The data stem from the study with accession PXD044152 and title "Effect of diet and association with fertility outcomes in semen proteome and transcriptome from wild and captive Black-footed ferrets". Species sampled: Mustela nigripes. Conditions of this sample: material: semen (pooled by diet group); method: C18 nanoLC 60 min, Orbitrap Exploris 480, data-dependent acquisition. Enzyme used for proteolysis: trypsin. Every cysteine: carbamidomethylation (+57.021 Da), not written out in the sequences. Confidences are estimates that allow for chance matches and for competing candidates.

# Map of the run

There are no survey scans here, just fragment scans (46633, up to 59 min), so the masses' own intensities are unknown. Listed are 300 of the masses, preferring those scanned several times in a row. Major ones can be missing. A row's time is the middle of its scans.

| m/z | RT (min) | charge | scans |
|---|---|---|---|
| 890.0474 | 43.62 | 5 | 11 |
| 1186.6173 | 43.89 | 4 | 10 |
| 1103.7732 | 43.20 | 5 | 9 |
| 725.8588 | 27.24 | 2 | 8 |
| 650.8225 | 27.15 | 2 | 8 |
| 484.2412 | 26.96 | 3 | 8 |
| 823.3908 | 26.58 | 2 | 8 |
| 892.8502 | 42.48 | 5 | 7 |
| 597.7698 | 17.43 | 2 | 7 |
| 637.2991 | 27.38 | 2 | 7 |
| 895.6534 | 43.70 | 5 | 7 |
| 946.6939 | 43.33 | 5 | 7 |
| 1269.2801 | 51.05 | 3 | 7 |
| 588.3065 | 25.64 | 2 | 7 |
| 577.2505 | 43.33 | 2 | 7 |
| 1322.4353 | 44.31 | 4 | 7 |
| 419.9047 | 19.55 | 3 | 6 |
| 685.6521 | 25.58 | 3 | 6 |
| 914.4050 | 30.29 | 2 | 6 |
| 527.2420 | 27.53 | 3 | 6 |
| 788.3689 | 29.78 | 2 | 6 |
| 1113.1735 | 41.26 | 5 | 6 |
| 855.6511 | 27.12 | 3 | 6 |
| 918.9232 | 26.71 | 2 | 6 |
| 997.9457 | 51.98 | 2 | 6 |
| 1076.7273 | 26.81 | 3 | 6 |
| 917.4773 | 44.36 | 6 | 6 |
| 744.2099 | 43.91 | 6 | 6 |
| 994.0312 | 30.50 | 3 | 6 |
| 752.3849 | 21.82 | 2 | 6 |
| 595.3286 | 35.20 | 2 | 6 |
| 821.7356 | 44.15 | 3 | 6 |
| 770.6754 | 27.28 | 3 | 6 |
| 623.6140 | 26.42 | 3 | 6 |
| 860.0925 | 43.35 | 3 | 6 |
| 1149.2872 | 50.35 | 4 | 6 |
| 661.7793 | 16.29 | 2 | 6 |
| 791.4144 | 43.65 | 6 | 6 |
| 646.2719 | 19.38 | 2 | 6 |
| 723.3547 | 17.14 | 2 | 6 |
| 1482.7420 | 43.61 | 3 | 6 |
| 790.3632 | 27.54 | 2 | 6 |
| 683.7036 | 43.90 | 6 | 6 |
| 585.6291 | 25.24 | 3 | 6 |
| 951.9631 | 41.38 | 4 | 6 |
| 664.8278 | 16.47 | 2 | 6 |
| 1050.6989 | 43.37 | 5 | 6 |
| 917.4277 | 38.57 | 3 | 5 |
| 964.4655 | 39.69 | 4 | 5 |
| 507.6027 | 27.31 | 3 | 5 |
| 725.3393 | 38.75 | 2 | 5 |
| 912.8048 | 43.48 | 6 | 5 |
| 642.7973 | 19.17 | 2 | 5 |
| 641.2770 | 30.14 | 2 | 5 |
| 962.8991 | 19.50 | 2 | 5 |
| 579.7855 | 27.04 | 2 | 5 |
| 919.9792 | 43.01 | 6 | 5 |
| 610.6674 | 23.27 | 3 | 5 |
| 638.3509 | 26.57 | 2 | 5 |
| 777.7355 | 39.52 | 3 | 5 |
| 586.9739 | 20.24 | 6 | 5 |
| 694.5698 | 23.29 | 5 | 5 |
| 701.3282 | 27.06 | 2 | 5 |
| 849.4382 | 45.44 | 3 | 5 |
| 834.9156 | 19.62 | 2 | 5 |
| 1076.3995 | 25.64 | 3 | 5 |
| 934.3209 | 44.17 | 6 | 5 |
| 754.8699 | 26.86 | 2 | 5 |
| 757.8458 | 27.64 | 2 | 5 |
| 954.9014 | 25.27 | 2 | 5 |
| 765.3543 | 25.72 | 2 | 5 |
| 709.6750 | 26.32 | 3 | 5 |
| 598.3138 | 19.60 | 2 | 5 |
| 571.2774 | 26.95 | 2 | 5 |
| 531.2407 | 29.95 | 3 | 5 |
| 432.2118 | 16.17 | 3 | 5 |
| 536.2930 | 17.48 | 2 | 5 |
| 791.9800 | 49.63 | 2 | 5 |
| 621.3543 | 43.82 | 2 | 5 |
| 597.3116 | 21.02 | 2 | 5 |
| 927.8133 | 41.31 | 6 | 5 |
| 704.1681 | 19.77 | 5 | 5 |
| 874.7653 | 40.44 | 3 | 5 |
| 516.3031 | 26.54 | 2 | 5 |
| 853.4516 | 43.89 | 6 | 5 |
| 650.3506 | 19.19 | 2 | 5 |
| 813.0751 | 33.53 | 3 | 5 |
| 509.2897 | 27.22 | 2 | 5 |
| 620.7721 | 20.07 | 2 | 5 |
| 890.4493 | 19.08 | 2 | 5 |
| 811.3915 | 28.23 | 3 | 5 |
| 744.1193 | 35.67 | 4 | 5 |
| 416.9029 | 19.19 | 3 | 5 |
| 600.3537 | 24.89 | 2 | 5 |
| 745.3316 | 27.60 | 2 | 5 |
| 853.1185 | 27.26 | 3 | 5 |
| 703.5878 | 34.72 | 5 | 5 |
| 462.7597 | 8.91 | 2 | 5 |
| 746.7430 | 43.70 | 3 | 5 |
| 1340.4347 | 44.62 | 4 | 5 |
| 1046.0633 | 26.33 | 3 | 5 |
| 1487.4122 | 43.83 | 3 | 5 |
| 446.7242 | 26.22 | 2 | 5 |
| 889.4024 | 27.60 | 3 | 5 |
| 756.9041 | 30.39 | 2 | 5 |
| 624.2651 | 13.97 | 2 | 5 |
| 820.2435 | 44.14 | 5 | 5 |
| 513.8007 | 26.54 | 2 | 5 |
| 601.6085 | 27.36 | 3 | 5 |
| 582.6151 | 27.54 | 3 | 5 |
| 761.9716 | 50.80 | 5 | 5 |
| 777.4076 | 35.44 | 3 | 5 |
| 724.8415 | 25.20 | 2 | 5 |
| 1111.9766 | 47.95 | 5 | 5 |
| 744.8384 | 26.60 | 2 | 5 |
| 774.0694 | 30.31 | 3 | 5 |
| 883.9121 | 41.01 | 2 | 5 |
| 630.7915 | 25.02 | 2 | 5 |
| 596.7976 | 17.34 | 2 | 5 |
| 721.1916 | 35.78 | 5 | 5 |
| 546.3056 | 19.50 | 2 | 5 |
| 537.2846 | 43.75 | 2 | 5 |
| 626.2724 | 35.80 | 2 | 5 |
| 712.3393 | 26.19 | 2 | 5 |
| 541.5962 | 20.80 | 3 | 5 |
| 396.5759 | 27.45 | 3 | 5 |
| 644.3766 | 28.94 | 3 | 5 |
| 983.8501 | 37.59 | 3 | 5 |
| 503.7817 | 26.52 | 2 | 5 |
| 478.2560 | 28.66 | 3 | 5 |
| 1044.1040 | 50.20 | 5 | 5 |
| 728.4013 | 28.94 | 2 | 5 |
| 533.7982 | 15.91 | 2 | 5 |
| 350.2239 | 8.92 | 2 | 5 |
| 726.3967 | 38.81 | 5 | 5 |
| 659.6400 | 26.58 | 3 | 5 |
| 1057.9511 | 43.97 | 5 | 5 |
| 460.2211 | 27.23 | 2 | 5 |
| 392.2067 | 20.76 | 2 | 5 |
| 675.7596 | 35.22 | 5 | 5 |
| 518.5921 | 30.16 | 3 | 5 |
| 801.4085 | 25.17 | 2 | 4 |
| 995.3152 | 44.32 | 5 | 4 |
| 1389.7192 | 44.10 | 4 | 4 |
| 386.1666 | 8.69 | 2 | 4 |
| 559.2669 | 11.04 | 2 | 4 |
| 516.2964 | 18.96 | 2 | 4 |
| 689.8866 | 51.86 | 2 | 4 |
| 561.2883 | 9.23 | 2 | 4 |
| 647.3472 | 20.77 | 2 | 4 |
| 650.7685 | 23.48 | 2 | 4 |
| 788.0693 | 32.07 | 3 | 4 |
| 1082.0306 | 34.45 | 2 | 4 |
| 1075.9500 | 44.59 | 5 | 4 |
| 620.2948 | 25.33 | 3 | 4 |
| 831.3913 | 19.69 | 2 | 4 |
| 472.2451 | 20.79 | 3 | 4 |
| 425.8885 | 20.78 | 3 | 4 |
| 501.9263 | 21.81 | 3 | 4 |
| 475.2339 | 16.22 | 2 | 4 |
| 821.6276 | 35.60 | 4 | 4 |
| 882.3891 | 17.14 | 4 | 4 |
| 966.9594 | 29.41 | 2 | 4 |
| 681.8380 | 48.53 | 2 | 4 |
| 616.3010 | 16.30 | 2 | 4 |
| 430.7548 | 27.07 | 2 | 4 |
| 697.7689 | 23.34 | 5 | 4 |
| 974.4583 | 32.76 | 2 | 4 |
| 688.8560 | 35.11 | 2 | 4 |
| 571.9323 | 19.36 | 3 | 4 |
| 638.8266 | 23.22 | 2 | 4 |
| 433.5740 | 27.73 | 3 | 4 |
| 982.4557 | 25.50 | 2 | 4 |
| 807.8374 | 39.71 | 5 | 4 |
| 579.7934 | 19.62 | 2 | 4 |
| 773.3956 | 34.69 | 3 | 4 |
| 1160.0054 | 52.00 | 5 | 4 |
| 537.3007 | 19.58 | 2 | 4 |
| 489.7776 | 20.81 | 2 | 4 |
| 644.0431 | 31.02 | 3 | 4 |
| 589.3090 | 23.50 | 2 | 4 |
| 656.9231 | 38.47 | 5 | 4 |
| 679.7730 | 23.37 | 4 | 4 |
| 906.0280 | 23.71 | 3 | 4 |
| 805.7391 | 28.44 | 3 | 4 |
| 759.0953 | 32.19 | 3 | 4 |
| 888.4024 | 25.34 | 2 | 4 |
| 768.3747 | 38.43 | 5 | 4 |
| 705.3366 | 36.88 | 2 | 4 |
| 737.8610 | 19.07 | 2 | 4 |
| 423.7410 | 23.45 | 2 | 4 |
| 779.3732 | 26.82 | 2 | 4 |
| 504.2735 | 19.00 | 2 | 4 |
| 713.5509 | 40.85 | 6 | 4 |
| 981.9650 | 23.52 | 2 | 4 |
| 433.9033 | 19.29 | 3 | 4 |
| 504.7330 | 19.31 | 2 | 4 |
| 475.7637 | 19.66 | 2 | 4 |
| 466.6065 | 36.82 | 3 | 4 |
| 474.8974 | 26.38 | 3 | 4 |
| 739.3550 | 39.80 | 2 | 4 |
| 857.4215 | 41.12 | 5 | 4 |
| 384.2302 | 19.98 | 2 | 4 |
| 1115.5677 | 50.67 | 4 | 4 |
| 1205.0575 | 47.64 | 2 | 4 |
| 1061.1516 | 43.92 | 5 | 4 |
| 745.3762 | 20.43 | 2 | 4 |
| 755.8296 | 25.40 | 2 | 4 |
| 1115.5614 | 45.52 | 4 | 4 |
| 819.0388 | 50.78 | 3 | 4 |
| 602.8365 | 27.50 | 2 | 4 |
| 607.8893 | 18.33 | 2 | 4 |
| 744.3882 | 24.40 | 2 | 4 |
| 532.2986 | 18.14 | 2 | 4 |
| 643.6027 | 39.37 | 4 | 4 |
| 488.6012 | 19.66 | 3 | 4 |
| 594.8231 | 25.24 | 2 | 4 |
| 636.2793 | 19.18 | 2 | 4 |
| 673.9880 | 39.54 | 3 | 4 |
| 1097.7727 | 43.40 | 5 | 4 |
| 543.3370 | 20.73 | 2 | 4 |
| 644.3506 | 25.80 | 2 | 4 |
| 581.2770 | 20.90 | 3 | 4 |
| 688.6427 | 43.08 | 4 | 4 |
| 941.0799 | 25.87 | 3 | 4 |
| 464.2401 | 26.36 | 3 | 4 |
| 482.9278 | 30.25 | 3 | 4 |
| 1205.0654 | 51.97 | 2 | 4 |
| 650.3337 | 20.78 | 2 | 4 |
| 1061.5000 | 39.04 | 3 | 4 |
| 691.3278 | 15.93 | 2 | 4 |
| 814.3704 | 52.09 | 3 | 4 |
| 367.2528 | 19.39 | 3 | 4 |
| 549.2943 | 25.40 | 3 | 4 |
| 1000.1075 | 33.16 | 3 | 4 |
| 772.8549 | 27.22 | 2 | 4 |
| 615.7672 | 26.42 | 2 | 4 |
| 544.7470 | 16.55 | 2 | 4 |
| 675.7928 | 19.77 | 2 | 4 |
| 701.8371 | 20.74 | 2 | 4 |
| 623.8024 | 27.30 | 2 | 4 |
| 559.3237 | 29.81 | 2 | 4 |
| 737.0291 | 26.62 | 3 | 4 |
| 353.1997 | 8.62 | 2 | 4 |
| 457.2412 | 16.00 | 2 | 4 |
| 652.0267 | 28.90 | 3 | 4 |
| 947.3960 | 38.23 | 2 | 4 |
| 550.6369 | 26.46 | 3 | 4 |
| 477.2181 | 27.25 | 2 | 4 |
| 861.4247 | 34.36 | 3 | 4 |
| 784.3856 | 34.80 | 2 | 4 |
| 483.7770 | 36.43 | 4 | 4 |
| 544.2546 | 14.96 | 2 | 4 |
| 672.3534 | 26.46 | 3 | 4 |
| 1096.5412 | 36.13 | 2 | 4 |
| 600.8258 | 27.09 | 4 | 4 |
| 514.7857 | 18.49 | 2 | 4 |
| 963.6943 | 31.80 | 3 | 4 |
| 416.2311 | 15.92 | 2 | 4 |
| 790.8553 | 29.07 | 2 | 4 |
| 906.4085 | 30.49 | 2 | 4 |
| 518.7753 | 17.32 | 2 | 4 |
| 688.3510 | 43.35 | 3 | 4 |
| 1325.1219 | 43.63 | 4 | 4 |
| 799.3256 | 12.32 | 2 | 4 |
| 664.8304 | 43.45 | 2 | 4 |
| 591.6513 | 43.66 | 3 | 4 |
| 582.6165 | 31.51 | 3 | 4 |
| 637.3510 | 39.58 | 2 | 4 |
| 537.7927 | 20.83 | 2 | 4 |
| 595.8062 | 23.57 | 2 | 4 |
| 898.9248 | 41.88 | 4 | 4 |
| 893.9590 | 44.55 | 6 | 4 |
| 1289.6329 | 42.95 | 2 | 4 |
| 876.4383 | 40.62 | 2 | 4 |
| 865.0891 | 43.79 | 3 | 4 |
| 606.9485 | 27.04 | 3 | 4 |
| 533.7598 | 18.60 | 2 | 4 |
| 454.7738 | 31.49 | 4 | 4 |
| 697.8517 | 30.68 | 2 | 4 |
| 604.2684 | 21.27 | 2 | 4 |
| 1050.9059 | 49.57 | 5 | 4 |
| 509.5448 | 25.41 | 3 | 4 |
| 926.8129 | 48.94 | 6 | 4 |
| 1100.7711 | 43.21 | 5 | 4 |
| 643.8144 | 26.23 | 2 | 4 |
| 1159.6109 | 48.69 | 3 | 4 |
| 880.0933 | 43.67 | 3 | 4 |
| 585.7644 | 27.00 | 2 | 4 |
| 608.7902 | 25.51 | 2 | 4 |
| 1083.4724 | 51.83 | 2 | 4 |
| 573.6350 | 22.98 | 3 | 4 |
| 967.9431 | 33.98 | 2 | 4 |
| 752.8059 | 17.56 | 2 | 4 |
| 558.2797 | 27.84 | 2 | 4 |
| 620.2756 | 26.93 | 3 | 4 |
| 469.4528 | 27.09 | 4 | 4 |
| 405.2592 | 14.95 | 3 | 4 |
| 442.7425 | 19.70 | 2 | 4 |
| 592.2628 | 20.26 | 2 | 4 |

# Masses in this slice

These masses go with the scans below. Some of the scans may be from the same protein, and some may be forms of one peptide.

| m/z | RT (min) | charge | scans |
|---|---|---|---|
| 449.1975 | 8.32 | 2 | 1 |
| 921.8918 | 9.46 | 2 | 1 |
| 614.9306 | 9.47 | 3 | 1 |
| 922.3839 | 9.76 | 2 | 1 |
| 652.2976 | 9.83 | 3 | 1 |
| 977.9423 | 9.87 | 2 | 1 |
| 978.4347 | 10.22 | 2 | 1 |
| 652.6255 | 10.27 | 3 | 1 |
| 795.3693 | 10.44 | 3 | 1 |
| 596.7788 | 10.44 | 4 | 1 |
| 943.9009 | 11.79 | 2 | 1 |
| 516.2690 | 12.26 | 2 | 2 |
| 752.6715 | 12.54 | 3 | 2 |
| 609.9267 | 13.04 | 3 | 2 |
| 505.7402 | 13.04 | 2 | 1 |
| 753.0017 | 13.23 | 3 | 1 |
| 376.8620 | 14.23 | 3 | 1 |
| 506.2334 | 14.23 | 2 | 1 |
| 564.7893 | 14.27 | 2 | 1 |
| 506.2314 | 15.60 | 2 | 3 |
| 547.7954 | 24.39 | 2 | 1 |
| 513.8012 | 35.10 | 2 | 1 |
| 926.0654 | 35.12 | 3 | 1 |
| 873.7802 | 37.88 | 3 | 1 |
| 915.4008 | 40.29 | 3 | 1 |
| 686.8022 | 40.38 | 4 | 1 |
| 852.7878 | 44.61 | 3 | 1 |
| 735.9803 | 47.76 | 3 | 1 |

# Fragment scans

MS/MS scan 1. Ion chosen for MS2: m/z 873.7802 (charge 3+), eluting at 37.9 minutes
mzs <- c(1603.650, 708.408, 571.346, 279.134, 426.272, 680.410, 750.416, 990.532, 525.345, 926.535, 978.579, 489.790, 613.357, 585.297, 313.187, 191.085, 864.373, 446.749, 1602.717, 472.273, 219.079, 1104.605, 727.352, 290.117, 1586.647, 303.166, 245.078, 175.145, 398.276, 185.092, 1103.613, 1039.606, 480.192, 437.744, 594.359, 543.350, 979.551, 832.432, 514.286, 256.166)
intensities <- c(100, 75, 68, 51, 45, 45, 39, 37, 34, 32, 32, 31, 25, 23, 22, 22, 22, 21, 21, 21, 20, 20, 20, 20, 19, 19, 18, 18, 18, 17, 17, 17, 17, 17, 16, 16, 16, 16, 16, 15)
Plausible peptides: none found

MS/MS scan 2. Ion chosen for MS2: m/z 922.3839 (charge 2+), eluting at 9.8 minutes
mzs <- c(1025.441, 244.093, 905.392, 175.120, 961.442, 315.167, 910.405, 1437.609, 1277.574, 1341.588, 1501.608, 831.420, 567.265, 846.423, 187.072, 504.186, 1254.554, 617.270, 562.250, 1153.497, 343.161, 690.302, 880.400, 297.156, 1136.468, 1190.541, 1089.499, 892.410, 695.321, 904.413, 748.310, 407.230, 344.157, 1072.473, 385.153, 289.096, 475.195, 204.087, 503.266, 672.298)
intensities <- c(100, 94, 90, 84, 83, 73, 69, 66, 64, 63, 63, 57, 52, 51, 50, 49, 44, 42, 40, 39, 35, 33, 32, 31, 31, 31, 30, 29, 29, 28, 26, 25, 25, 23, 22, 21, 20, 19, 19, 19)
Plausible peptides:
1. GEGVCSTQN[+0.9840]SQQCM[+15.9949]LK, 98%
Ions assigned: {"407.230": "y3", "567.265": "y4", "695.321": "y5", "910.405": "y7", "1025.441": "y8", "1153.497": "y9", "1254.554": "y10", "1341.588": "y11", "1501.608": "y12", "187.072": "b2", "244.093": "b3", "343.161": "b4", "503.266": "y4-64", "892.410": "y7-18", "961.442": "y8-64", "1089.499": "y9-64", "1136.468": "y9-17", "1190.541": "y10-64", "1277.574": "y11-64", "1437.609": "y12-64", "315.167": "a4", "289.096": "QC internal", "344.157": "SQQ internal", "504.186": "SQQC internal"}

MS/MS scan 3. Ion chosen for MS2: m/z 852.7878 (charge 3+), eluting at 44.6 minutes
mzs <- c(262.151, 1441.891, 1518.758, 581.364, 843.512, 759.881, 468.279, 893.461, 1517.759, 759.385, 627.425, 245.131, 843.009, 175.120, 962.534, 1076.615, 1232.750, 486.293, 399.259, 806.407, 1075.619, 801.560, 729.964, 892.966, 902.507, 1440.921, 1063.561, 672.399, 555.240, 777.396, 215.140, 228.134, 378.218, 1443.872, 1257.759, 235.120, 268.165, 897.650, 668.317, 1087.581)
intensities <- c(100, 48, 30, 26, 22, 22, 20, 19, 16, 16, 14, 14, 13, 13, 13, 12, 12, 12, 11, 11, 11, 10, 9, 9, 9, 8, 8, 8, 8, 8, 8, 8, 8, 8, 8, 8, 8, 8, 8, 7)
Plausible peptides:
1. IEDANLIPAVPDDKFQDLVDAVR as its M+3 isotope, 35%
2. IEDAN[+0.9840]LIPAVPDDKFQDLVDAVR as its M+2 isotope, 20%
The 1 Da shift has two readings: isotope or deamidation.
Ions assigned for the leading candidate: {"175.120": "y1", "672.399": "y6", "1517.759": "y13", "759.385": "y13^2+", "892.966": "y16^2+", "215.140": "a2", "759.881": "y13^2+ 13C", "893.461": "y16^2+ 13C", "1518.758": "y13 13C"}

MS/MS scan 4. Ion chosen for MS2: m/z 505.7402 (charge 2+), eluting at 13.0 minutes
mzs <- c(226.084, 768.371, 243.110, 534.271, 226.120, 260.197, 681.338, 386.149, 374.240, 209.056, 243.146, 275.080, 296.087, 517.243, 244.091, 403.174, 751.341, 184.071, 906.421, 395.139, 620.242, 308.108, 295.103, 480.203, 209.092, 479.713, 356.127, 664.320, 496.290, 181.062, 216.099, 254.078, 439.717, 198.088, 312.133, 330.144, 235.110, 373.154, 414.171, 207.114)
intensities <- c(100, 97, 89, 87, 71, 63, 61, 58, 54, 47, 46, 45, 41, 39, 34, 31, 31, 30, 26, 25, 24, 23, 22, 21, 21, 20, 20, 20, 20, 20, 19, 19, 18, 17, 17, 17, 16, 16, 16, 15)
Plausible peptides:
1. NQSFCNKL, 99%
Ions assigned: {"260.197": "y2", "374.240": "y3", "534.271": "y4", "681.338": "y5", "768.371": "y6", "243.110": "b2", "330.144": "b3", "517.243": "y4-17", "751.341": "y6-17", "439.717": "y7-18^2+", "226.084": "b2-17", "312.133": "b3-18", "198.088": "QS-18 internal", "207.114": "SF-28 internal", "216.099": "QS internal", "235.110": "SF internal", "243.146": "NK internal", "275.080": "CN internal", "308.108": "FC internal", "395.139": "SFC internal", "403.174": "CNK internal"}

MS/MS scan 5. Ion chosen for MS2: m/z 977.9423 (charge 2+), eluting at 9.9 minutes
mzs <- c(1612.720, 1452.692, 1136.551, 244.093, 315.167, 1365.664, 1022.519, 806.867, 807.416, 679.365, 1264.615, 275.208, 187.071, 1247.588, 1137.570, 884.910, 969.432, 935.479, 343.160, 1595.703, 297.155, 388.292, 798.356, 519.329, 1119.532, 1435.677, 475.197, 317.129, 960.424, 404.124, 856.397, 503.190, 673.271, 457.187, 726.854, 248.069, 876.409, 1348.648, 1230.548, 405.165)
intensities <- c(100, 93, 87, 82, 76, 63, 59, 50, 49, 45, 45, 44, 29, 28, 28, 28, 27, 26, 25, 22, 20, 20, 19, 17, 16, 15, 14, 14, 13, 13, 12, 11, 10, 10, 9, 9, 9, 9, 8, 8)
Against scan 2, this peptide measures about 111.12 Da heavier. Shared peaks include scan 2's b2, b3 and b4. Moved by the same mass: that scan's y8 to 1136.551 (y9 here), y9 to 1264.615 (y10 here), y10 to 1365.664 (y11 here), y11 to 1452.692 (y12 here), y12 to 1612.720 (y13 here).
Plausible peptides:
1. GEGVCSTQNSQQCMLKK, 99%
Ions assigned: {"275.208": "y2", "388.292": "y3", "519.329": "y4", "679.365": "y5", "807.416": "y6", "935.479": "y7", "1022.519": "y8", "1136.551": "y9", "1264.615": "y10", "1365.664": "y11", "1452.692": "y12", "726.854": "y12^2+", "1612.720": "y13", "806.867": "y13^2+", "856.397": "y14^2+", "884.910": "y15^2+", "187.071": "b2", "244.093": "b3", "343.160": "b4", "503.190": "b5", "1119.532": "y9-17", "1247.588": "y10-17", "1348.648": "y11-17", "1435.677": "y12-17", "1595.703": "y13-17", "798.356": "y13-17^2+", "315.167": "a4", "475.197": "a5", "969.432": "precursor-17^2+", "248.069": "CS internal", "317.129": "GVC internal", "405.165": "CML internal"}

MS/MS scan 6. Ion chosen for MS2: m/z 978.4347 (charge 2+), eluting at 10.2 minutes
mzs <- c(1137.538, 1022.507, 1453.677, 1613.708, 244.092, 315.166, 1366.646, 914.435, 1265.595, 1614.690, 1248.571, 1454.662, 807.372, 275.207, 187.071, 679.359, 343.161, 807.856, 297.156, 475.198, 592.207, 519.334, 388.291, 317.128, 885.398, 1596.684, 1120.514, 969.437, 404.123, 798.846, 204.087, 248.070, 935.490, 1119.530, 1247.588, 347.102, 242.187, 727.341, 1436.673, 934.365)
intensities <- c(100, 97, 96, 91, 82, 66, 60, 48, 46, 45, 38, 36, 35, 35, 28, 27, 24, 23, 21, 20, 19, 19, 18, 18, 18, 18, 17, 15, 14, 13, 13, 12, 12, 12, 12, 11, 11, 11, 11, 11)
Against scan 5, this peptide measures about 0.98 Da heavier. Shared peaks include that scan's b2, b3, b4, y2, y3, y4, y5 and y8. Moved by the same mass, divided by the ion's charge: scan 5's y9 to 1137.538, y10 to 1265.595, y11 to 1366.646, y12 to 1453.677, y12^2+ to 727.341.
Plausible peptides:
1. GEGVCSTQN[+0.9840]SQQCMLKK, 99%
Ions assigned: {"275.207": "y2", "388.291": "y3", "519.334": "y4", "679.359": "y5", "1022.507": "y8", "1137.538": "y9", "1265.595": "y10", "1366.646": "y11", "1453.677": "y12", "727.341": "y12^2+", "1613.708": "y13", "885.398": "y15^2+", "187.071": "b2", "244.092": "b3", "343.161": "b4", "934.365": "b9", "1119.530": "y9-18", "1120.514": "y9-17", "1247.588": "y10-18", "1248.571": "y10-17", "1596.684": "y13-17", "798.846": "y13-17^2+", "315.166": "a4", "969.437": "precursor-18^2+", "242.187": "LK internal", "248.070": "CS internal", "317.128": "GVC internal"}

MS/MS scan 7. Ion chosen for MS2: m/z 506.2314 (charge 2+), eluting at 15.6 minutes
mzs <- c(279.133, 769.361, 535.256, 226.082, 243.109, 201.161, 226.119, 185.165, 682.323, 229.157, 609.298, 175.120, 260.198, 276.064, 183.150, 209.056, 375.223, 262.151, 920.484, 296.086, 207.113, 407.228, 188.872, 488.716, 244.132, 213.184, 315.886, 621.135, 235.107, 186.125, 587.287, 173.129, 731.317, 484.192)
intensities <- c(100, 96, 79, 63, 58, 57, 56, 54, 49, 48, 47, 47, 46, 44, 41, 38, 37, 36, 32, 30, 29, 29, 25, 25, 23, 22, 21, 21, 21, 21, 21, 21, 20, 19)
Relative to scan 4, the neutral mass is about 0.98 Da heavier. Shared peaks include that scan's b2 and y2. Shifted by that mass: that scan's y3 to 375.223, y4 to 535.256, y5 to 682.323, y6 to 769.361.
Plausible peptides:
1. NQSFCN[+0.9840]KL, 99%
Ions assigned: {"260.198": "y2", "375.223": "y3", "535.256": "y4", "682.323": "y5", "769.361": "y6", "243.109": "b2", "226.082": "b2-17"}

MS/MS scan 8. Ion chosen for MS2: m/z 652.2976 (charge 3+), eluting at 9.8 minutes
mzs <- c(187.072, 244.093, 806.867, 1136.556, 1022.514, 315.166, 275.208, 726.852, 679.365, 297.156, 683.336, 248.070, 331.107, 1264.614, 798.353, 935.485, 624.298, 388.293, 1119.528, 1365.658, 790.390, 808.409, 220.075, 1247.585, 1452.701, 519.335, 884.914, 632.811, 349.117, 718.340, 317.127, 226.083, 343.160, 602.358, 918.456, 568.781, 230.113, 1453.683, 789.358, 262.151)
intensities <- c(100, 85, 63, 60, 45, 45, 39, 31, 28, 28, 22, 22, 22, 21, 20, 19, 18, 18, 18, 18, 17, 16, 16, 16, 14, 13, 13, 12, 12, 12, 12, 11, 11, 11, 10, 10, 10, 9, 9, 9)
Same neutral mass as scan 5, in a different charge state and at about the same time. Shared peaks include scan 5's y8, y9, y10, y11, y12, y12^2+, y13^2+ and y15^2+.
Plausible peptides:
1. GEGVCSTQNSQQCMLKK, 99%
Ions assigned: {"275.208": "y2", "388.293": "y3", "519.335": "y4", "679.365": "y5", "935.485": "y7", "1022.514": "y8", "1136.556": "y9", "568.781": "y9^2+", "1264.614": "y10", "632.811": "y10^2+", "1365.658": "y11", "683.336": "y11^2+", "1452.701": "y12", "726.852": "y12^2+", "806.867": "y13^2+", "884.914": "y15^2+", "187.072": "b2", "244.093": "b3", "343.160": "b4", "790.390": "y6-17", "918.456": "y7-17", "1119.528": "y9-17", "1247.585": "y10-17", "624.298": "y10-17^2+", "718.340": "y12-17^2+", "798.353": "y13-17^2+", "226.083": "b3-18", "315.166": "a4", "220.075": "CS-28 internal", "230.113": "TQ internal", "248.070": "CS internal", "317.127": "GVC internal", "331.107": "CST-18 internal", "349.117": "CST internal"}

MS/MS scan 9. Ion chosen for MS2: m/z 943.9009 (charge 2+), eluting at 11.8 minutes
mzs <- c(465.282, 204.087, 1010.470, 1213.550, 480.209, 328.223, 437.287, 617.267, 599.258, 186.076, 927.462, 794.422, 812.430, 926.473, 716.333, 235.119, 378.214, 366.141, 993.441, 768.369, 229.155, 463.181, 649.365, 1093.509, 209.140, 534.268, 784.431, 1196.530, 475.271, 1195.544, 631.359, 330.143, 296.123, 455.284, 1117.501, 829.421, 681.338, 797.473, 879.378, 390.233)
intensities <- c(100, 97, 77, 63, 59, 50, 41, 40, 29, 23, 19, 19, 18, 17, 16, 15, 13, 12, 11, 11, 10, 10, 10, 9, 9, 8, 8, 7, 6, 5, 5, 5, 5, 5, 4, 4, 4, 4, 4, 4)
Plausible peptides:
1. NQSFCNKL carrying about 876 Da of N-glycan of unsettled composition, 90%
Ions assigned: {"534.268": "y4", "681.338": "y5", "768.369": "y6", "330.143": "b3", "879.378": "b7", "186.076": "HexNAc-H2O oxonium", "204.087": "HexNAc oxonium", "366.141": "HexHexNAc oxonium", "1010.470": "Y0", "1213.550": "Y1"}

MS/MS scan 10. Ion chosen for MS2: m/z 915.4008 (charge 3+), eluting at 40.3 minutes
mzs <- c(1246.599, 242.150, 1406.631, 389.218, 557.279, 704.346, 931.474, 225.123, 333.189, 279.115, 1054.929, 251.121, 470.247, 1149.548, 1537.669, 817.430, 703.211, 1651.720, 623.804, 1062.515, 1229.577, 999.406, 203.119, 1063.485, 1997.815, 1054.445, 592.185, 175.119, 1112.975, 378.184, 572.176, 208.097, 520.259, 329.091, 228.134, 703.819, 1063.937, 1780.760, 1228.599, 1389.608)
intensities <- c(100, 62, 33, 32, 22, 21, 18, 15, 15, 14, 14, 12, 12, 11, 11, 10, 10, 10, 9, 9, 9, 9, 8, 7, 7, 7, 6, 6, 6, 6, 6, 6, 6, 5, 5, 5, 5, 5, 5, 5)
Plausible peptides:
1. LQFMVQGCENMCPSMNLFSHGTR, 99%
Ions assigned: {"175.119": "y1", "333.189": "y3", "470.247": "y4", "557.279": "y5", "704.346": "y6", "817.430": "y7", "931.474": "y8", "1062.515": "y9", "1149.548": "y10", "1246.599": "y11", "623.804": "y11^2+", "1406.631": "y12", "703.819": "y12^2+", "1537.669": "y13", "1651.720": "y14", "1780.760": "y15", "1997.815": "y17", "999.406": "y17^2+", "1112.975": "y19^2+", "242.150": "b2", "389.218": "b3", "520.259": "b4", "1228.599": "y11-18", "1229.577": "y11-17", "1389.608": "y12-17", "1054.929": "y18-17^2+", "225.123": "b2-17", "228.134": "VQ internal", "251.121": "FM-28 internal", "279.115": "FM internal", "378.184": "FMV internal"}

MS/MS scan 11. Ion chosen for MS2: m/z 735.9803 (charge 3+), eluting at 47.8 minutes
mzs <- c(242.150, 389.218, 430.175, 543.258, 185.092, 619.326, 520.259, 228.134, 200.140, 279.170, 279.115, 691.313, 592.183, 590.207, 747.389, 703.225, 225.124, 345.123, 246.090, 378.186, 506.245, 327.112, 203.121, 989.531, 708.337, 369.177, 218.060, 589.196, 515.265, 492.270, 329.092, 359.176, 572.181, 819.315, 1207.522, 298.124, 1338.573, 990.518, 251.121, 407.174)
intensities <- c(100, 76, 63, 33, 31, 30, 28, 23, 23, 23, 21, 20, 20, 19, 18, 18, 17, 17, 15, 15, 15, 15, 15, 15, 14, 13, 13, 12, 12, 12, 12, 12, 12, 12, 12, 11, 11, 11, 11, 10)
Compared with scan 10, this peptide measures about 538.26 Da lighter. Shared peaks include scan 10's b2, b3 and b4. Moved by the same mass: scan 10's y7 to 279.170 (y2 here), y11 to 708.337 (y6 here).
Plausible peptides:
1. LQFMVQGCENMCPSMNLF, 99%
Ions assigned: {"279.170": "y2", "708.337": "y6", "242.150": "b2", "389.218": "b3", "520.259": "b4", "619.326": "b5", "747.389": "b6", "1207.522": "b10", "1338.573": "b11", "506.245": "y4-18", "691.313": "y6-17", "225.124": "b2-17", "185.092": "PS internal", "200.140": "VQ-28 internal", "218.060": "GC internal", "228.134": "VQ internal", "246.090": "NM internal", "251.121": "FM-28 internal", "279.115": "FM internal", "327.112": "CPS-18 internal", "345.123": "CPS internal", "359.176": "MVQ internal", "378.186": "FMV internal", "407.174": "QFM internal", "430.175": "PSMN internal", "543.258": "PSMNL internal"}

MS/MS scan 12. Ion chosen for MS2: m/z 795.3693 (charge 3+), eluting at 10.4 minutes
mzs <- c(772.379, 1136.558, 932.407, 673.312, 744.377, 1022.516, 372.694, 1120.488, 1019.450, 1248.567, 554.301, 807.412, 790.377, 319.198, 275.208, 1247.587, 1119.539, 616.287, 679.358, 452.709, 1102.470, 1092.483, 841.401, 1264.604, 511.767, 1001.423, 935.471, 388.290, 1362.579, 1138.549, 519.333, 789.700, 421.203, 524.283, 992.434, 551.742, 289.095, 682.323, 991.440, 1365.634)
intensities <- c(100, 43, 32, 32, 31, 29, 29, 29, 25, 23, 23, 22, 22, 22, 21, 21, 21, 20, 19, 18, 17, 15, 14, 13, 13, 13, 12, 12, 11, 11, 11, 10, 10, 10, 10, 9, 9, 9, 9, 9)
Against scan 8, the neutral mass is about 429.22 Da heavier. The peaks in common include scan 8's y3, y4, y5, y7, y8, y9, y10 and y11. Shifted by that mass: that scan's b2 to 616.287 (b5 here), b3 to 673.312 (b6 here), b4 to 772.379 (b7 here).
Plausible peptides:
1. CLRGEGVCSTQNSQQCMLKK, 99%
Ions assigned: {"275.208": "y2", "388.290": "y3", "519.333": "y4", "679.358": "y5", "807.412": "y6", "935.471": "y7", "1022.516": "y8", "511.767": "y8^2+", "1136.558": "y9", "1264.604": "y10", "1365.634": "y11", "616.287": "b5", "673.312": "b6", "772.379": "b7", "932.407": "b8", "1019.450": "b9", "1120.488": "b10", "1248.567": "b11", "1362.579": "b12", "1119.539": "y9-17", "1247.587": "y10-17", "1001.423": "b9-18", "1102.470": "b10-18", "551.742": "b10-18^2+", "744.377": "a7", "991.440": "a9", "789.700": "precursor-17^3+", "289.095": "QC internal"}

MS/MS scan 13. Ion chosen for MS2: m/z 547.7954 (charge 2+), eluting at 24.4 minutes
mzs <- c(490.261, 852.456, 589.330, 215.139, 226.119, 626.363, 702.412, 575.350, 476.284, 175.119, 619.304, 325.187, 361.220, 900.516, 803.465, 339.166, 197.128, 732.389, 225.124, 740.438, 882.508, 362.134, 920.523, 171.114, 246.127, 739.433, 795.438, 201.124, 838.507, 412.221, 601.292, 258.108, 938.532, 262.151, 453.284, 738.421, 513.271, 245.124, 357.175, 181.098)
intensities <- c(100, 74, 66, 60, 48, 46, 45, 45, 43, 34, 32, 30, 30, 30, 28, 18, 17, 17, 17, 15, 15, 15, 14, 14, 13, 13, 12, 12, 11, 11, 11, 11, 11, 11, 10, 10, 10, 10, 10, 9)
Plausible peptides:
1. ELGGYVTSLR, 98%
Ions assigned: {"175.119": "y1", "476.284": "y4", "575.350": "y5", "738.421": "y6", "795.438": "y7", "852.456": "y8", "357.175": "b4", "619.304": "b6", "225.124": "b2-18", "339.166": "b4-18", "601.292": "b6-18", "215.139": "a2"}
Probable co-eluting peptide: KVPQVSTPTLVEVSR, 3+, precursor 547.32. Ions: y2 262.151, y3 361.220, b4 453.284, y4 490.261, y5 589.330, y6 702.412, y7 803.465, y8 900.516, b9 938.532

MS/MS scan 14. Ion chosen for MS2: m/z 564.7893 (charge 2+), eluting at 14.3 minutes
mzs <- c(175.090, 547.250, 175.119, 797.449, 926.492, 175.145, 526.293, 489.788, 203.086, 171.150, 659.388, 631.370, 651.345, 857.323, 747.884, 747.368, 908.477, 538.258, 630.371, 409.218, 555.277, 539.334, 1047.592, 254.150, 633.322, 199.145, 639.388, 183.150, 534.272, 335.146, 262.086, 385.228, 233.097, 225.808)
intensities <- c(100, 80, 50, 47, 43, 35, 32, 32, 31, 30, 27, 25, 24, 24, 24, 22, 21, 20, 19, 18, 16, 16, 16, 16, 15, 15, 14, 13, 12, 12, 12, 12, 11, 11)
Plausible peptides:
1. AMESALHLEK, 90%
Ions assigned: {"526.293": "y4", "639.388": "y5", "797.449": "y7", "926.492": "y8", "203.086": "b2", "908.477": "y8-18", "175.090": "a2", "409.218": "SALH internal"}

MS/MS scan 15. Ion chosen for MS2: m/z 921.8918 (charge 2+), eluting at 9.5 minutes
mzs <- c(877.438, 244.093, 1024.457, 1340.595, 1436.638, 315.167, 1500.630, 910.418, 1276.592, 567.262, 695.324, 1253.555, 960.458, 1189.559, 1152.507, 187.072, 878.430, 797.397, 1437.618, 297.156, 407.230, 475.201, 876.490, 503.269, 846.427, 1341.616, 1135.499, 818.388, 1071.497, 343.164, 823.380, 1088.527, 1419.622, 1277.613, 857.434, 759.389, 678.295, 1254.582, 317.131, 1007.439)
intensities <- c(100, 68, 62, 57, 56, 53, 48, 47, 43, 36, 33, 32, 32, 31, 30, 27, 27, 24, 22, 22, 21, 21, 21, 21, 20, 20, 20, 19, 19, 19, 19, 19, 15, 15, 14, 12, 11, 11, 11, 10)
Against scan 2, this peptide measures about 0.98 Da lighter. Recurring here: that scan's b2, b3, b4, y3, y4, y5 and y7. Shifted by that mass: scan 2's y8 to 1024.457, y9 to 1152.507, y10 to 1253.555, y11 to 1340.595, y12 to 1500.630.
Plausible peptides:
1. GEGVCSTQNSQQCM[+15.9949]LK, 99%
Ions assigned: {"407.230": "y3", "567.262": "y4", "695.324": "y5", "823.380": "y6", "910.418": "y7", "1024.457": "y8", "1152.507": "y9", "1253.555": "y10", "1340.595": "y11", "1500.630": "y12", "187.072": "b2", "244.093": "b3", "343.164": "b4", "503.269": "y4-64", "678.295": "y5-17", "960.458": "y8-64", "1007.439": "y8-17", "1135.499": "y9-17", "1189.559": "y10-64", "1276.592": "y11-64", "315.167": "a4", "317.131": "GVC internal"}

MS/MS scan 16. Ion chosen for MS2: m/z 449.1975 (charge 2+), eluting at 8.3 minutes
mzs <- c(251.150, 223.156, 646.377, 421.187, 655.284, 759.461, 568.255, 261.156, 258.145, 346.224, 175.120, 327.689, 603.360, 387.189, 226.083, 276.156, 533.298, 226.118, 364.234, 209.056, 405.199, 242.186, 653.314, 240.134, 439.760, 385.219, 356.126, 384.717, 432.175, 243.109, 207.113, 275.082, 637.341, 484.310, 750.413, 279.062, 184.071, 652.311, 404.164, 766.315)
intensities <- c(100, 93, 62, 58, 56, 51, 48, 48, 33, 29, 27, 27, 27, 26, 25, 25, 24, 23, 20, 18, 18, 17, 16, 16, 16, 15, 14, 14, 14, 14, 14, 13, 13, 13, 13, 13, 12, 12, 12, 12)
Against scan 4, the neutral mass is about 113.09 Da lighter. Shared peaks include scan 4's b2. Shifted by that mass: that scan's y3 to 261.156 (y2 here), y4 to 421.187 (y3 here), y5 to 568.255 (y4 here), y6 to 655.284 (y5 here).
Plausible peptides:
1. NQSFCNK, 95%
Ions assigned: {"261.156": "y2", "421.187": "y3", "568.255": "y4", "655.284": "y5", "243.109": "b2", "404.164": "y3-17", "766.315": "y6-17", "226.083": "b2-17"}

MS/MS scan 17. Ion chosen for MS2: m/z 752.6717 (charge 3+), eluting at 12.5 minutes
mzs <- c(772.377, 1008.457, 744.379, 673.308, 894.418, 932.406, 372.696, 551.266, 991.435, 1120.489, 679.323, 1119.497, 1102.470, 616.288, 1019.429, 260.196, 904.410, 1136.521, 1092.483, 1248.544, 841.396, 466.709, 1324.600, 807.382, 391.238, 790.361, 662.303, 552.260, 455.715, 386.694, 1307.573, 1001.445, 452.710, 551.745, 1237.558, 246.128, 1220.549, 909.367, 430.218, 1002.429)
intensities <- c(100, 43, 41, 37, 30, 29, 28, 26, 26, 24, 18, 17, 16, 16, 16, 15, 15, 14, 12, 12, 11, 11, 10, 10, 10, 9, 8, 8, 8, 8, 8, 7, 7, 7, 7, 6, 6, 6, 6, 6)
Relative to scan 12, the neutral mass is about 128.09 Da lighter. Shared peaks include that scan's b5, b6, b7, b8, b9, b10 and b11. Shifted by that mass: scan 12's y3 to 260.196 (y2 here), y4 to 391.238 (y3 here), y5 to 551.266 (y4 here), y6 to 679.323 (y5 here), y7 to 807.382 (y6 here).
Plausible peptides:
1. CLRGEGVCSTQNSQQCMLK, 99%
Ions assigned: {"260.196": "y2", "391.238": "y3", "551.266": "y4", "679.323": "y5", "807.382": "y6", "894.418": "y7", "1008.457": "y8", "1136.521": "y9", "1237.558": "y10", "1324.600": "y11", "430.218": "b3", "616.288": "b5", "673.308": "b6", "772.377": "b7", "386.694": "b7^2+", "932.406": "b8", "466.709": "b8^2+", "1019.429": "b9", "1120.489": "b10", "1248.544": "b11", "662.303": "y5-17", "790.361": "y6-17", "991.435": "y8-17", "1119.497": "y9-17", "1220.549": "y10-17", "1307.573": "y11-17", "1102.470": "b10-18", "551.745": "b10-18^2+", "246.128": "a2", "744.379": "a7", "904.410": "a8"}

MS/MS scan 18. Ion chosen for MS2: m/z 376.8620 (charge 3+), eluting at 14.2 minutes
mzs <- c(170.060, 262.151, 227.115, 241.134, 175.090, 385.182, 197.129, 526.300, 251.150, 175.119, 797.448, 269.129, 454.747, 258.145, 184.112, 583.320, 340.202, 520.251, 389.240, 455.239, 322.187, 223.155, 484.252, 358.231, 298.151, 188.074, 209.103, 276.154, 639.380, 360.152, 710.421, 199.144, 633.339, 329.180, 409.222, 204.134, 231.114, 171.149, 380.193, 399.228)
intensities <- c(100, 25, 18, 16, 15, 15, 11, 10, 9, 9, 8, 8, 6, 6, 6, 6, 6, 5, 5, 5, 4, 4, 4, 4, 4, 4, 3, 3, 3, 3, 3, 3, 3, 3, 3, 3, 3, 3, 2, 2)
The same neutral mass as scan 14, at another charge and at about the same time. The peaks in common include that scan's y4, y5 and y7.
Plausible peptides:
1. AMESALHLEK, 99%
Ions assigned: {"276.154": "y2", "389.240": "y3", "526.300": "y4", "639.380": "y5", "710.421": "y6", "797.448": "y7", "399.228": "y7^2+", "258.145": "y2-18", "454.747": "y8-18^2+", "455.239": "y8-17^2+", "175.090": "a2"}

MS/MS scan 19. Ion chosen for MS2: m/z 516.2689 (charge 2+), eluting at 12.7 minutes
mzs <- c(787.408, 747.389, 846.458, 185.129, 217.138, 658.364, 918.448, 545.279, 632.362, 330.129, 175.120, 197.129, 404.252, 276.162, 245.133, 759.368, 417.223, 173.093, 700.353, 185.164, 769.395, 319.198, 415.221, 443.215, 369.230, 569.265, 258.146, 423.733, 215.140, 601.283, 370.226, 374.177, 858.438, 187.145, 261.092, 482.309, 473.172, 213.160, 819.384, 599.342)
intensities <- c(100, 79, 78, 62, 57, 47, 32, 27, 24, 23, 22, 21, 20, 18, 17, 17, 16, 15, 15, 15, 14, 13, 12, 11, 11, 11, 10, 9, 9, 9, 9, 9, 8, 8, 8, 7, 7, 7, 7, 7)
Plausible peptides:
1. LMELQNQR, 99%
Ions assigned: {"175.120": "y1", "417.223": "y3", "545.279": "y4", "658.364": "y5", "787.408": "y6", "918.448": "y7", "245.133": "b2", "374.177": "b3", "769.395": "y6-18", "217.138": "a2"}

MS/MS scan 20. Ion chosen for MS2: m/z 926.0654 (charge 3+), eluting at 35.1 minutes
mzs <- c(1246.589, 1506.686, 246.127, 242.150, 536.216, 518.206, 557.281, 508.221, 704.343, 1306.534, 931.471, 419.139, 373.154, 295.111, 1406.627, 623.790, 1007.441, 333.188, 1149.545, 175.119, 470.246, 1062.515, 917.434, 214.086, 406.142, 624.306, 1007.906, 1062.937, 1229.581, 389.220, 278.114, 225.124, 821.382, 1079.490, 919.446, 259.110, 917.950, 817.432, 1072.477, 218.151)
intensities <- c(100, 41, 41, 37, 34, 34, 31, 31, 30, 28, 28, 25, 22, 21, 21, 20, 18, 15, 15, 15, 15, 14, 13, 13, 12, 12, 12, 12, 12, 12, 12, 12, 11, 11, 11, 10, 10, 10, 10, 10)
Compared with scan 10, the neutral mass is about 31.99 Da heavier. The peaks in common include scan 10's y5, y6, y7, y8, y9, y10, y11 and y12.
Plausible peptides:
1. LQFM[+15.9949]VQGCENM[+15.9949]CPSMNLFSHGTR, 99%
Ions assigned: {"175.119": "y1", "333.188": "y3", "470.246": "y4", "557.281": "y5", "704.343": "y6", "817.432": "y7", "931.471": "y8", "1062.515": "y9", "1149.545": "y10", "1246.589": "y11", "1406.627": "y12", "242.150": "b2", "389.220": "b3", "1229.581": "y11-17", "1062.937": "y18-17^2+", "225.124": "b2-17", "295.111": "FM[+15.9949] internal"}

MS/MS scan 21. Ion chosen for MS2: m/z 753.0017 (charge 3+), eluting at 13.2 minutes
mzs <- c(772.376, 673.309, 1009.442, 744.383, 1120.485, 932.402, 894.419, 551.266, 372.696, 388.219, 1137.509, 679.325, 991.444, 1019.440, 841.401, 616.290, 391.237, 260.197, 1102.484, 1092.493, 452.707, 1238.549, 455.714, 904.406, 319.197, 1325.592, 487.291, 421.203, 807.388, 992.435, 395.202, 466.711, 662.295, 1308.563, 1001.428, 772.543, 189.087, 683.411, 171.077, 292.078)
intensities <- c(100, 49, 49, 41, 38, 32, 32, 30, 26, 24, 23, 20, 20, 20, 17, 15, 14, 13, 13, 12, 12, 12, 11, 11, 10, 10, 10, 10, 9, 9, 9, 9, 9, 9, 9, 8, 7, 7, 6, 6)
Relative to scan 17, this peptide measures about 0.99 Da heavier. Recurring here: that scan's b9, b10, y2, y3, y4, y5, y6 and y7. Moved by the same mass: scan 17's y8 to 1009.442, y9 to 1137.509, y10 to 1238.549, y11 to 1325.592.
Plausible peptides:
1. CLRGEGVCSTQN[+0.9840]SQQCMLK, 98%
Ions assigned: {"260.197": "y2", "391.237": "y3", "551.266": "y4", "679.325": "y5", "807.388": "y6", "894.419": "y7", "1009.442": "y8", "1137.509": "y9", "1238.549": "y10", "1325.592": "y11", "992.435": "y17^2+", "616.290": "b5", "673.309": "b6", "772.376": "b7", "932.402": "b8", "466.711": "b8^2+", "1019.440": "b9", "1120.485": "b10", "662.295": "y5-17", "991.444": "y8-18", "1308.563": "y11-17", "1001.428": "b9-18", "1102.484": "b10-18", "744.383": "a7", "1092.493": "a10", "171.077": "ST-18 internal", "189.087": "ST internal", "292.078": "CM internal"}

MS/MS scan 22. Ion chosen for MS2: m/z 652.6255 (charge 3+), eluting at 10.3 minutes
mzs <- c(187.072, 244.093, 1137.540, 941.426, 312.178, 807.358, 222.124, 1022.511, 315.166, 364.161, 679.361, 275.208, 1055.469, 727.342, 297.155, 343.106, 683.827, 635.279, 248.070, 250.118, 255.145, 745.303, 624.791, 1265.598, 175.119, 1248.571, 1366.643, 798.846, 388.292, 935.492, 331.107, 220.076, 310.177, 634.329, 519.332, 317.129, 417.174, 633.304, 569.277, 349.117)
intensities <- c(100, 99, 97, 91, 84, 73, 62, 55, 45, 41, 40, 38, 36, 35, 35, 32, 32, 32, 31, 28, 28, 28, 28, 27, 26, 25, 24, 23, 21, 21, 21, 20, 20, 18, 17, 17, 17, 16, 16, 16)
The same neutral mass as scan 6, in a different charge state and at about the same time. The peaks in common include scan 6's y3, y4, y5, y8, y9, y10, y11 and y12^2+.
Plausible peptides:
1. GEGVCSTQN[+0.9840]SQQCMLKK, 99%
Ions assigned: {"275.208": "y2", "388.292": "y3", "519.332": "y4", "679.361": "y5", "1022.511": "y8", "1137.540": "y9", "569.277": "y9^2+", "1265.598": "y10", "633.304": "y10^2+", "1366.643": "y11", "683.827": "y11^2+", "727.342": "y12^2+", "807.358": "y13^2+", "187.072": "b2", "244.093": "b3", "1248.571": "y10-17", "624.791": "y10-17^2+", "798.846": "y13-17^2+", "220.076": "CS-28 internal", "248.070": "CS internal", "317.129": "GVC internal", "331.107": "CST-18 internal", "349.117": "CST internal"}

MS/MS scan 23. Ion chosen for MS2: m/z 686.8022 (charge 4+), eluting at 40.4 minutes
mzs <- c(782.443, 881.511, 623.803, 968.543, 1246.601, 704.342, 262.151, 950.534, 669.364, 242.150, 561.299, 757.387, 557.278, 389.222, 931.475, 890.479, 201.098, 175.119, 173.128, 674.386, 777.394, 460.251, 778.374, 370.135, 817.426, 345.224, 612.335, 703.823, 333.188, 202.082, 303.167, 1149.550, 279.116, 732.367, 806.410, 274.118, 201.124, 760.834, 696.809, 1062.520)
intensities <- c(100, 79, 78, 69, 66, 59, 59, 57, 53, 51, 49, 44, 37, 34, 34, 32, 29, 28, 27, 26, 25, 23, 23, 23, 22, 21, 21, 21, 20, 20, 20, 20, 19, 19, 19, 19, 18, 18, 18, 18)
The same neutral mass as scan 10, at another charge and at about the same time. Shared peaks include scan 10's y6, y7, y8, y9, y10, y11, y11^2+ and y12^2+.
Plausible peptides:
1. LQFMVQGCENMCPSMNLFSHGTR, 99%
Ions assigned: {"175.119": "y1", "333.188": "y3", "557.278": "y5", "704.342": "y6", "817.426": "y7", "931.475": "y8", "1062.520": "y9", "1149.550": "y10", "1246.601": "y11", "623.803": "y11^2+", "703.823": "y12^2+", "242.150": "b2", "389.222": "b3", "760.834": "y13-17^2+"}

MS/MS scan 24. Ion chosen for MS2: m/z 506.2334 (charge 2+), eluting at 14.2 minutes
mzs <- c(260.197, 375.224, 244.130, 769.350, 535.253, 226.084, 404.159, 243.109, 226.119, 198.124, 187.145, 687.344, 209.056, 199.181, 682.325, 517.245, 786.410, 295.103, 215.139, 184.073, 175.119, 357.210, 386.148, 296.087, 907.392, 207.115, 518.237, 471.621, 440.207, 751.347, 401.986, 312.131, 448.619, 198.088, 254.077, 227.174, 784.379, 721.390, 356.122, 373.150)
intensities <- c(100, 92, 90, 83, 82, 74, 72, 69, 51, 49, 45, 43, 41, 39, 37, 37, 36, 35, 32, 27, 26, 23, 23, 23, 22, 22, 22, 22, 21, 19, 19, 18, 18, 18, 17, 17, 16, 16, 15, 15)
The same precursor as scan 7. Shared peaks include that scan's b2, y2, y3, y4, y5 and y6.
Plausible peptides:
1. NQSFCN[+0.9840]KL, 99%
Ions assigned: {"260.197": "y2", "375.224": "y3", "535.253": "y4", "682.325": "y5", "769.350": "y6", "243.109": "b2", "517.245": "y4-18", "751.347": "y6-18", "440.207": "y7-18^2+", "226.084": "b2-17", "312.131": "b3-18", "244.130": "N[+0.9840]K internal", "404.159": "CN[+0.9840]K internal"}

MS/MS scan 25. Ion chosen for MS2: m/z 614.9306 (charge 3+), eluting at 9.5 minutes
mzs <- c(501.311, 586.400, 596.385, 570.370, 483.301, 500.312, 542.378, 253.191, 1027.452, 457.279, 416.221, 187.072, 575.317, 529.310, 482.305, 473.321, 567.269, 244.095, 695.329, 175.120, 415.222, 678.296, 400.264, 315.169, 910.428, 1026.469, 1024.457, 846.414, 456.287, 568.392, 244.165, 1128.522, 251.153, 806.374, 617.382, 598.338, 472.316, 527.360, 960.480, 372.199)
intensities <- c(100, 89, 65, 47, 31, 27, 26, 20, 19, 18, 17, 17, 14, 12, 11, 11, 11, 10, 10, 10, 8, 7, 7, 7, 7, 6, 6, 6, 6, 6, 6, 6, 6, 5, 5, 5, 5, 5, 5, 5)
Same neutral mass as scan 15, at another charge and at about the same time. Shared peaks include that scan's b2, b3, y4, y5, y7 and y8.
Plausible peptides:
1. GEGVCSTQNSQQCM[+15.9949]LK, 90%
Ions assigned: {"567.269": "y4", "695.329": "y5", "910.428": "y7", "1024.457": "y8", "187.072": "b2", "244.095": "b3", "678.296": "y5-17", "806.374": "y6-17"}

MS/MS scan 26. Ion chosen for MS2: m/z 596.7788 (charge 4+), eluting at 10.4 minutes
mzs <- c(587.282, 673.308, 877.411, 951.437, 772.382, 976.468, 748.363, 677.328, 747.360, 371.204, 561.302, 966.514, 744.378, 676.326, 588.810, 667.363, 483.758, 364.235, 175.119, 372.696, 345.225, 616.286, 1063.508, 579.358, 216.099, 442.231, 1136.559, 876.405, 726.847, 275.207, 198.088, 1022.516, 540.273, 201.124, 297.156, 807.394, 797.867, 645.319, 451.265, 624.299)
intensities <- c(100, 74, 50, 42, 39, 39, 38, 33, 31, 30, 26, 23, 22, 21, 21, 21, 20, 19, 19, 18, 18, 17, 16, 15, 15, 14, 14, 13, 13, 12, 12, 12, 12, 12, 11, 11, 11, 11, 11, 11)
Same neutral mass as scan 12, in a different charge state and at about the same time. Shared peaks include that scan's b5, b6, b7, y2, y8 and y9.
Plausible peptides:
1. CLRGEGVCSTQNSQQCMLKK, 90%
Ions assigned: {"275.207": "y2", "1022.516": "y8", "1136.559": "y9", "726.847": "y12^2+", "616.286": "b5", "673.308": "b6", "772.382": "b7", "624.299": "y10-17^2+", "797.867": "y13-18^2+", "876.405": "y15-17^2+", "744.378": "a7"}

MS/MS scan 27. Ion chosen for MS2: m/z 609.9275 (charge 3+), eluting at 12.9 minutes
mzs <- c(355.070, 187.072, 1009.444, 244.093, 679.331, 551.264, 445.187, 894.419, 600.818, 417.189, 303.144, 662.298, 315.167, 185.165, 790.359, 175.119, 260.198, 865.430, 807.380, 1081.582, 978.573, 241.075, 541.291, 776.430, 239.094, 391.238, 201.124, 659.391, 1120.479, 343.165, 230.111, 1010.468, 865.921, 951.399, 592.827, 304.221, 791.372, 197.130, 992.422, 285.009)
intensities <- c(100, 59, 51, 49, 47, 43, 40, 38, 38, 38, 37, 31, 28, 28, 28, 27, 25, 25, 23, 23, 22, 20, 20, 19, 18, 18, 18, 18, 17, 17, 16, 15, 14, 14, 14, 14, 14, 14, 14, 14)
Against scan 2, this peptide measures about 15.99 Da lighter. Recurring here: that scan's b2, b3 and b4. Moved by the same mass: that scan's y3 to 391.238, y4 to 551.264, y5 to 679.331, y7 to 894.419, y8 to 1009.444.
Plausible peptides:
1. GEGVCSTQN[+0.9840]SQQCMLK, 99%
Ions assigned: {"260.198": "y2", "391.238": "y3", "551.264": "y4", "679.331": "y5", "807.380": "y6", "894.419": "y7", "1009.444": "y8", "187.072": "b2", "244.093": "b3", "343.165": "b4", "662.298": "y5-17", "790.359": "y6-17", "992.422": "y8-17", "1120.479": "y9-17", "315.167": "a4"}

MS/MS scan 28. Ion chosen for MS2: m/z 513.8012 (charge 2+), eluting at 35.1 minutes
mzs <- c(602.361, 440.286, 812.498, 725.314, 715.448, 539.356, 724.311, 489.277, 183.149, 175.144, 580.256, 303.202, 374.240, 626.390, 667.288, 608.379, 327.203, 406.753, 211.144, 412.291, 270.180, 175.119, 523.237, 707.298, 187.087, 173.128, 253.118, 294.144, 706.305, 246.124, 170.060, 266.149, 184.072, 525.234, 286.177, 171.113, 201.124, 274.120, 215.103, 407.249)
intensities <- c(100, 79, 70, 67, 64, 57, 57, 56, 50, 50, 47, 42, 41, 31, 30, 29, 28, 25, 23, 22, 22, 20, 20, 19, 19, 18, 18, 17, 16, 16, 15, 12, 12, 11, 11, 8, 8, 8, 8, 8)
Plausible peptides:
1. [+42.0106]-ATPLLSQVR, 99%
Ions assigned: {"175.119": "y1", "489.277": "y4", "602.361": "y5", "715.448": "y6", "812.498": "y7", "406.753": "y7^2+", "215.103": "b2", "294.144": "b3-18"}

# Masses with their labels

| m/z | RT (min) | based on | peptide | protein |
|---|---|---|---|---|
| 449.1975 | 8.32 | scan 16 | NQSFCNK | ACRV1 |
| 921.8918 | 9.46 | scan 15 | GEGVCSTQNSQQCM[+15.9949]LK | ACRV1 |
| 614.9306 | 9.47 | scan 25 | GEGVCSTQNSQQCM[+15.9949]LK | ACRV1 |
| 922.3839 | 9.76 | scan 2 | GEGVCSTQN[+0.9840]SQQCM[+15.9949]LK | ACRV1 |
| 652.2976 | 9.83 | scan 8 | GEGVCSTQNSQQCMLKK | ACRV1 |
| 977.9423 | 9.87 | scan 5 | GEGVCSTQNSQQCMLKK | ACRV1 |
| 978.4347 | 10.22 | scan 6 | GEGVCSTQN[+0.9840]SQQCMLKK | ACRV1 |
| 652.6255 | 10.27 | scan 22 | GEGVCSTQN[+0.9840]SQQCMLKK | ACRV1 |
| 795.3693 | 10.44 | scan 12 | CLRGEGVCSTQNSQQCMLKK | ACRV1 |
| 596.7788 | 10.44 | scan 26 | CLRGEGVCSTQNSQQCMLKK | ACRV1 |
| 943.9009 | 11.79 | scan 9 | NQSFCNKL carrying about 876 Da of N-glycan of unsettled composition | ACRV1 |
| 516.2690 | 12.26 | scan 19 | LMELQNQR | Ferritin (A0A8U0SMW8) |
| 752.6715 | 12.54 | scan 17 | CLRGEGVCSTQNSQQCMLK | ACRV1 |
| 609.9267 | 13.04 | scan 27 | GEGVCSTQN[+0.9840]SQQCMLK | ACRV1 |
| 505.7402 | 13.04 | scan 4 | NQSFCNKL | ACRV1 |
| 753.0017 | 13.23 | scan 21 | CLRGEGVCSTQN[+0.9840]SQQCMLK | ACRV1 |
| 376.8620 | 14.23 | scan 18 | AMESALHLEK | Ferritin (A0A8U0SMW8) |
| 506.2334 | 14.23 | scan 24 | NQSFCN[+0.9840]KL | ACRV1 |
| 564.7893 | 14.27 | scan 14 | AMESALHLEK | Ferritin (A0A8U0SMW8) |
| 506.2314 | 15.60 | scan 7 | NQSFCN[+0.9840]KL | ACRV1 |
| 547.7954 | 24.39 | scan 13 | ELGGYVTSLR | Ferritin (A0A8U0SMW8) |
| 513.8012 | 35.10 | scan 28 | [+42.0106]-ATPLLSQVR | Ferritin (A0A8U0SMW8) |
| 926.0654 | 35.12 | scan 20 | LQFM[+15.9949]VQGCENM[+15.9949]CPSMNLFSHGTR | ACRV1 |
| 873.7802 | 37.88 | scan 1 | not assigned | - |
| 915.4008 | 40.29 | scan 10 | LQFMVQGCENMCPSMNLFSHGTR | ACRV1 |
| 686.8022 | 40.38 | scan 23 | LQFMVQGCENMCPSMNLFSHGTR | ACRV1 |
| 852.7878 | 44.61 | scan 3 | IEDANLIPAVPDDKFQDLVDAVR as its M+3 isotope (only a guess) | THBS1, if the peptide is right |
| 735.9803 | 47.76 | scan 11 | LQFMVQGCENMCPSMNLF | ACRV1 |

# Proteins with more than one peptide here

- Scans 2, 4, 5, 6, 7, 8, 9, 10, 11, 12, 15, 16, 17, 20, 21, 22, 23, 24, 25, 26 and 27: 8 peptides of Acrosomal protein SP-10 isoform X1 (ACRV1, A0A8U0NSS9, Mustela putorius). These scans cover residues 252-271, 278-300 and 308-315 of its 315 residues.
- Scans 13, 14, 18, 19 and 28: 4 peptides of Ferritin (LOC101689734, A0A8U0SMW8, Mustela putorius). These scans cover residues 2-10, 70-77, 100-109 and 148-157 of its 183 residues.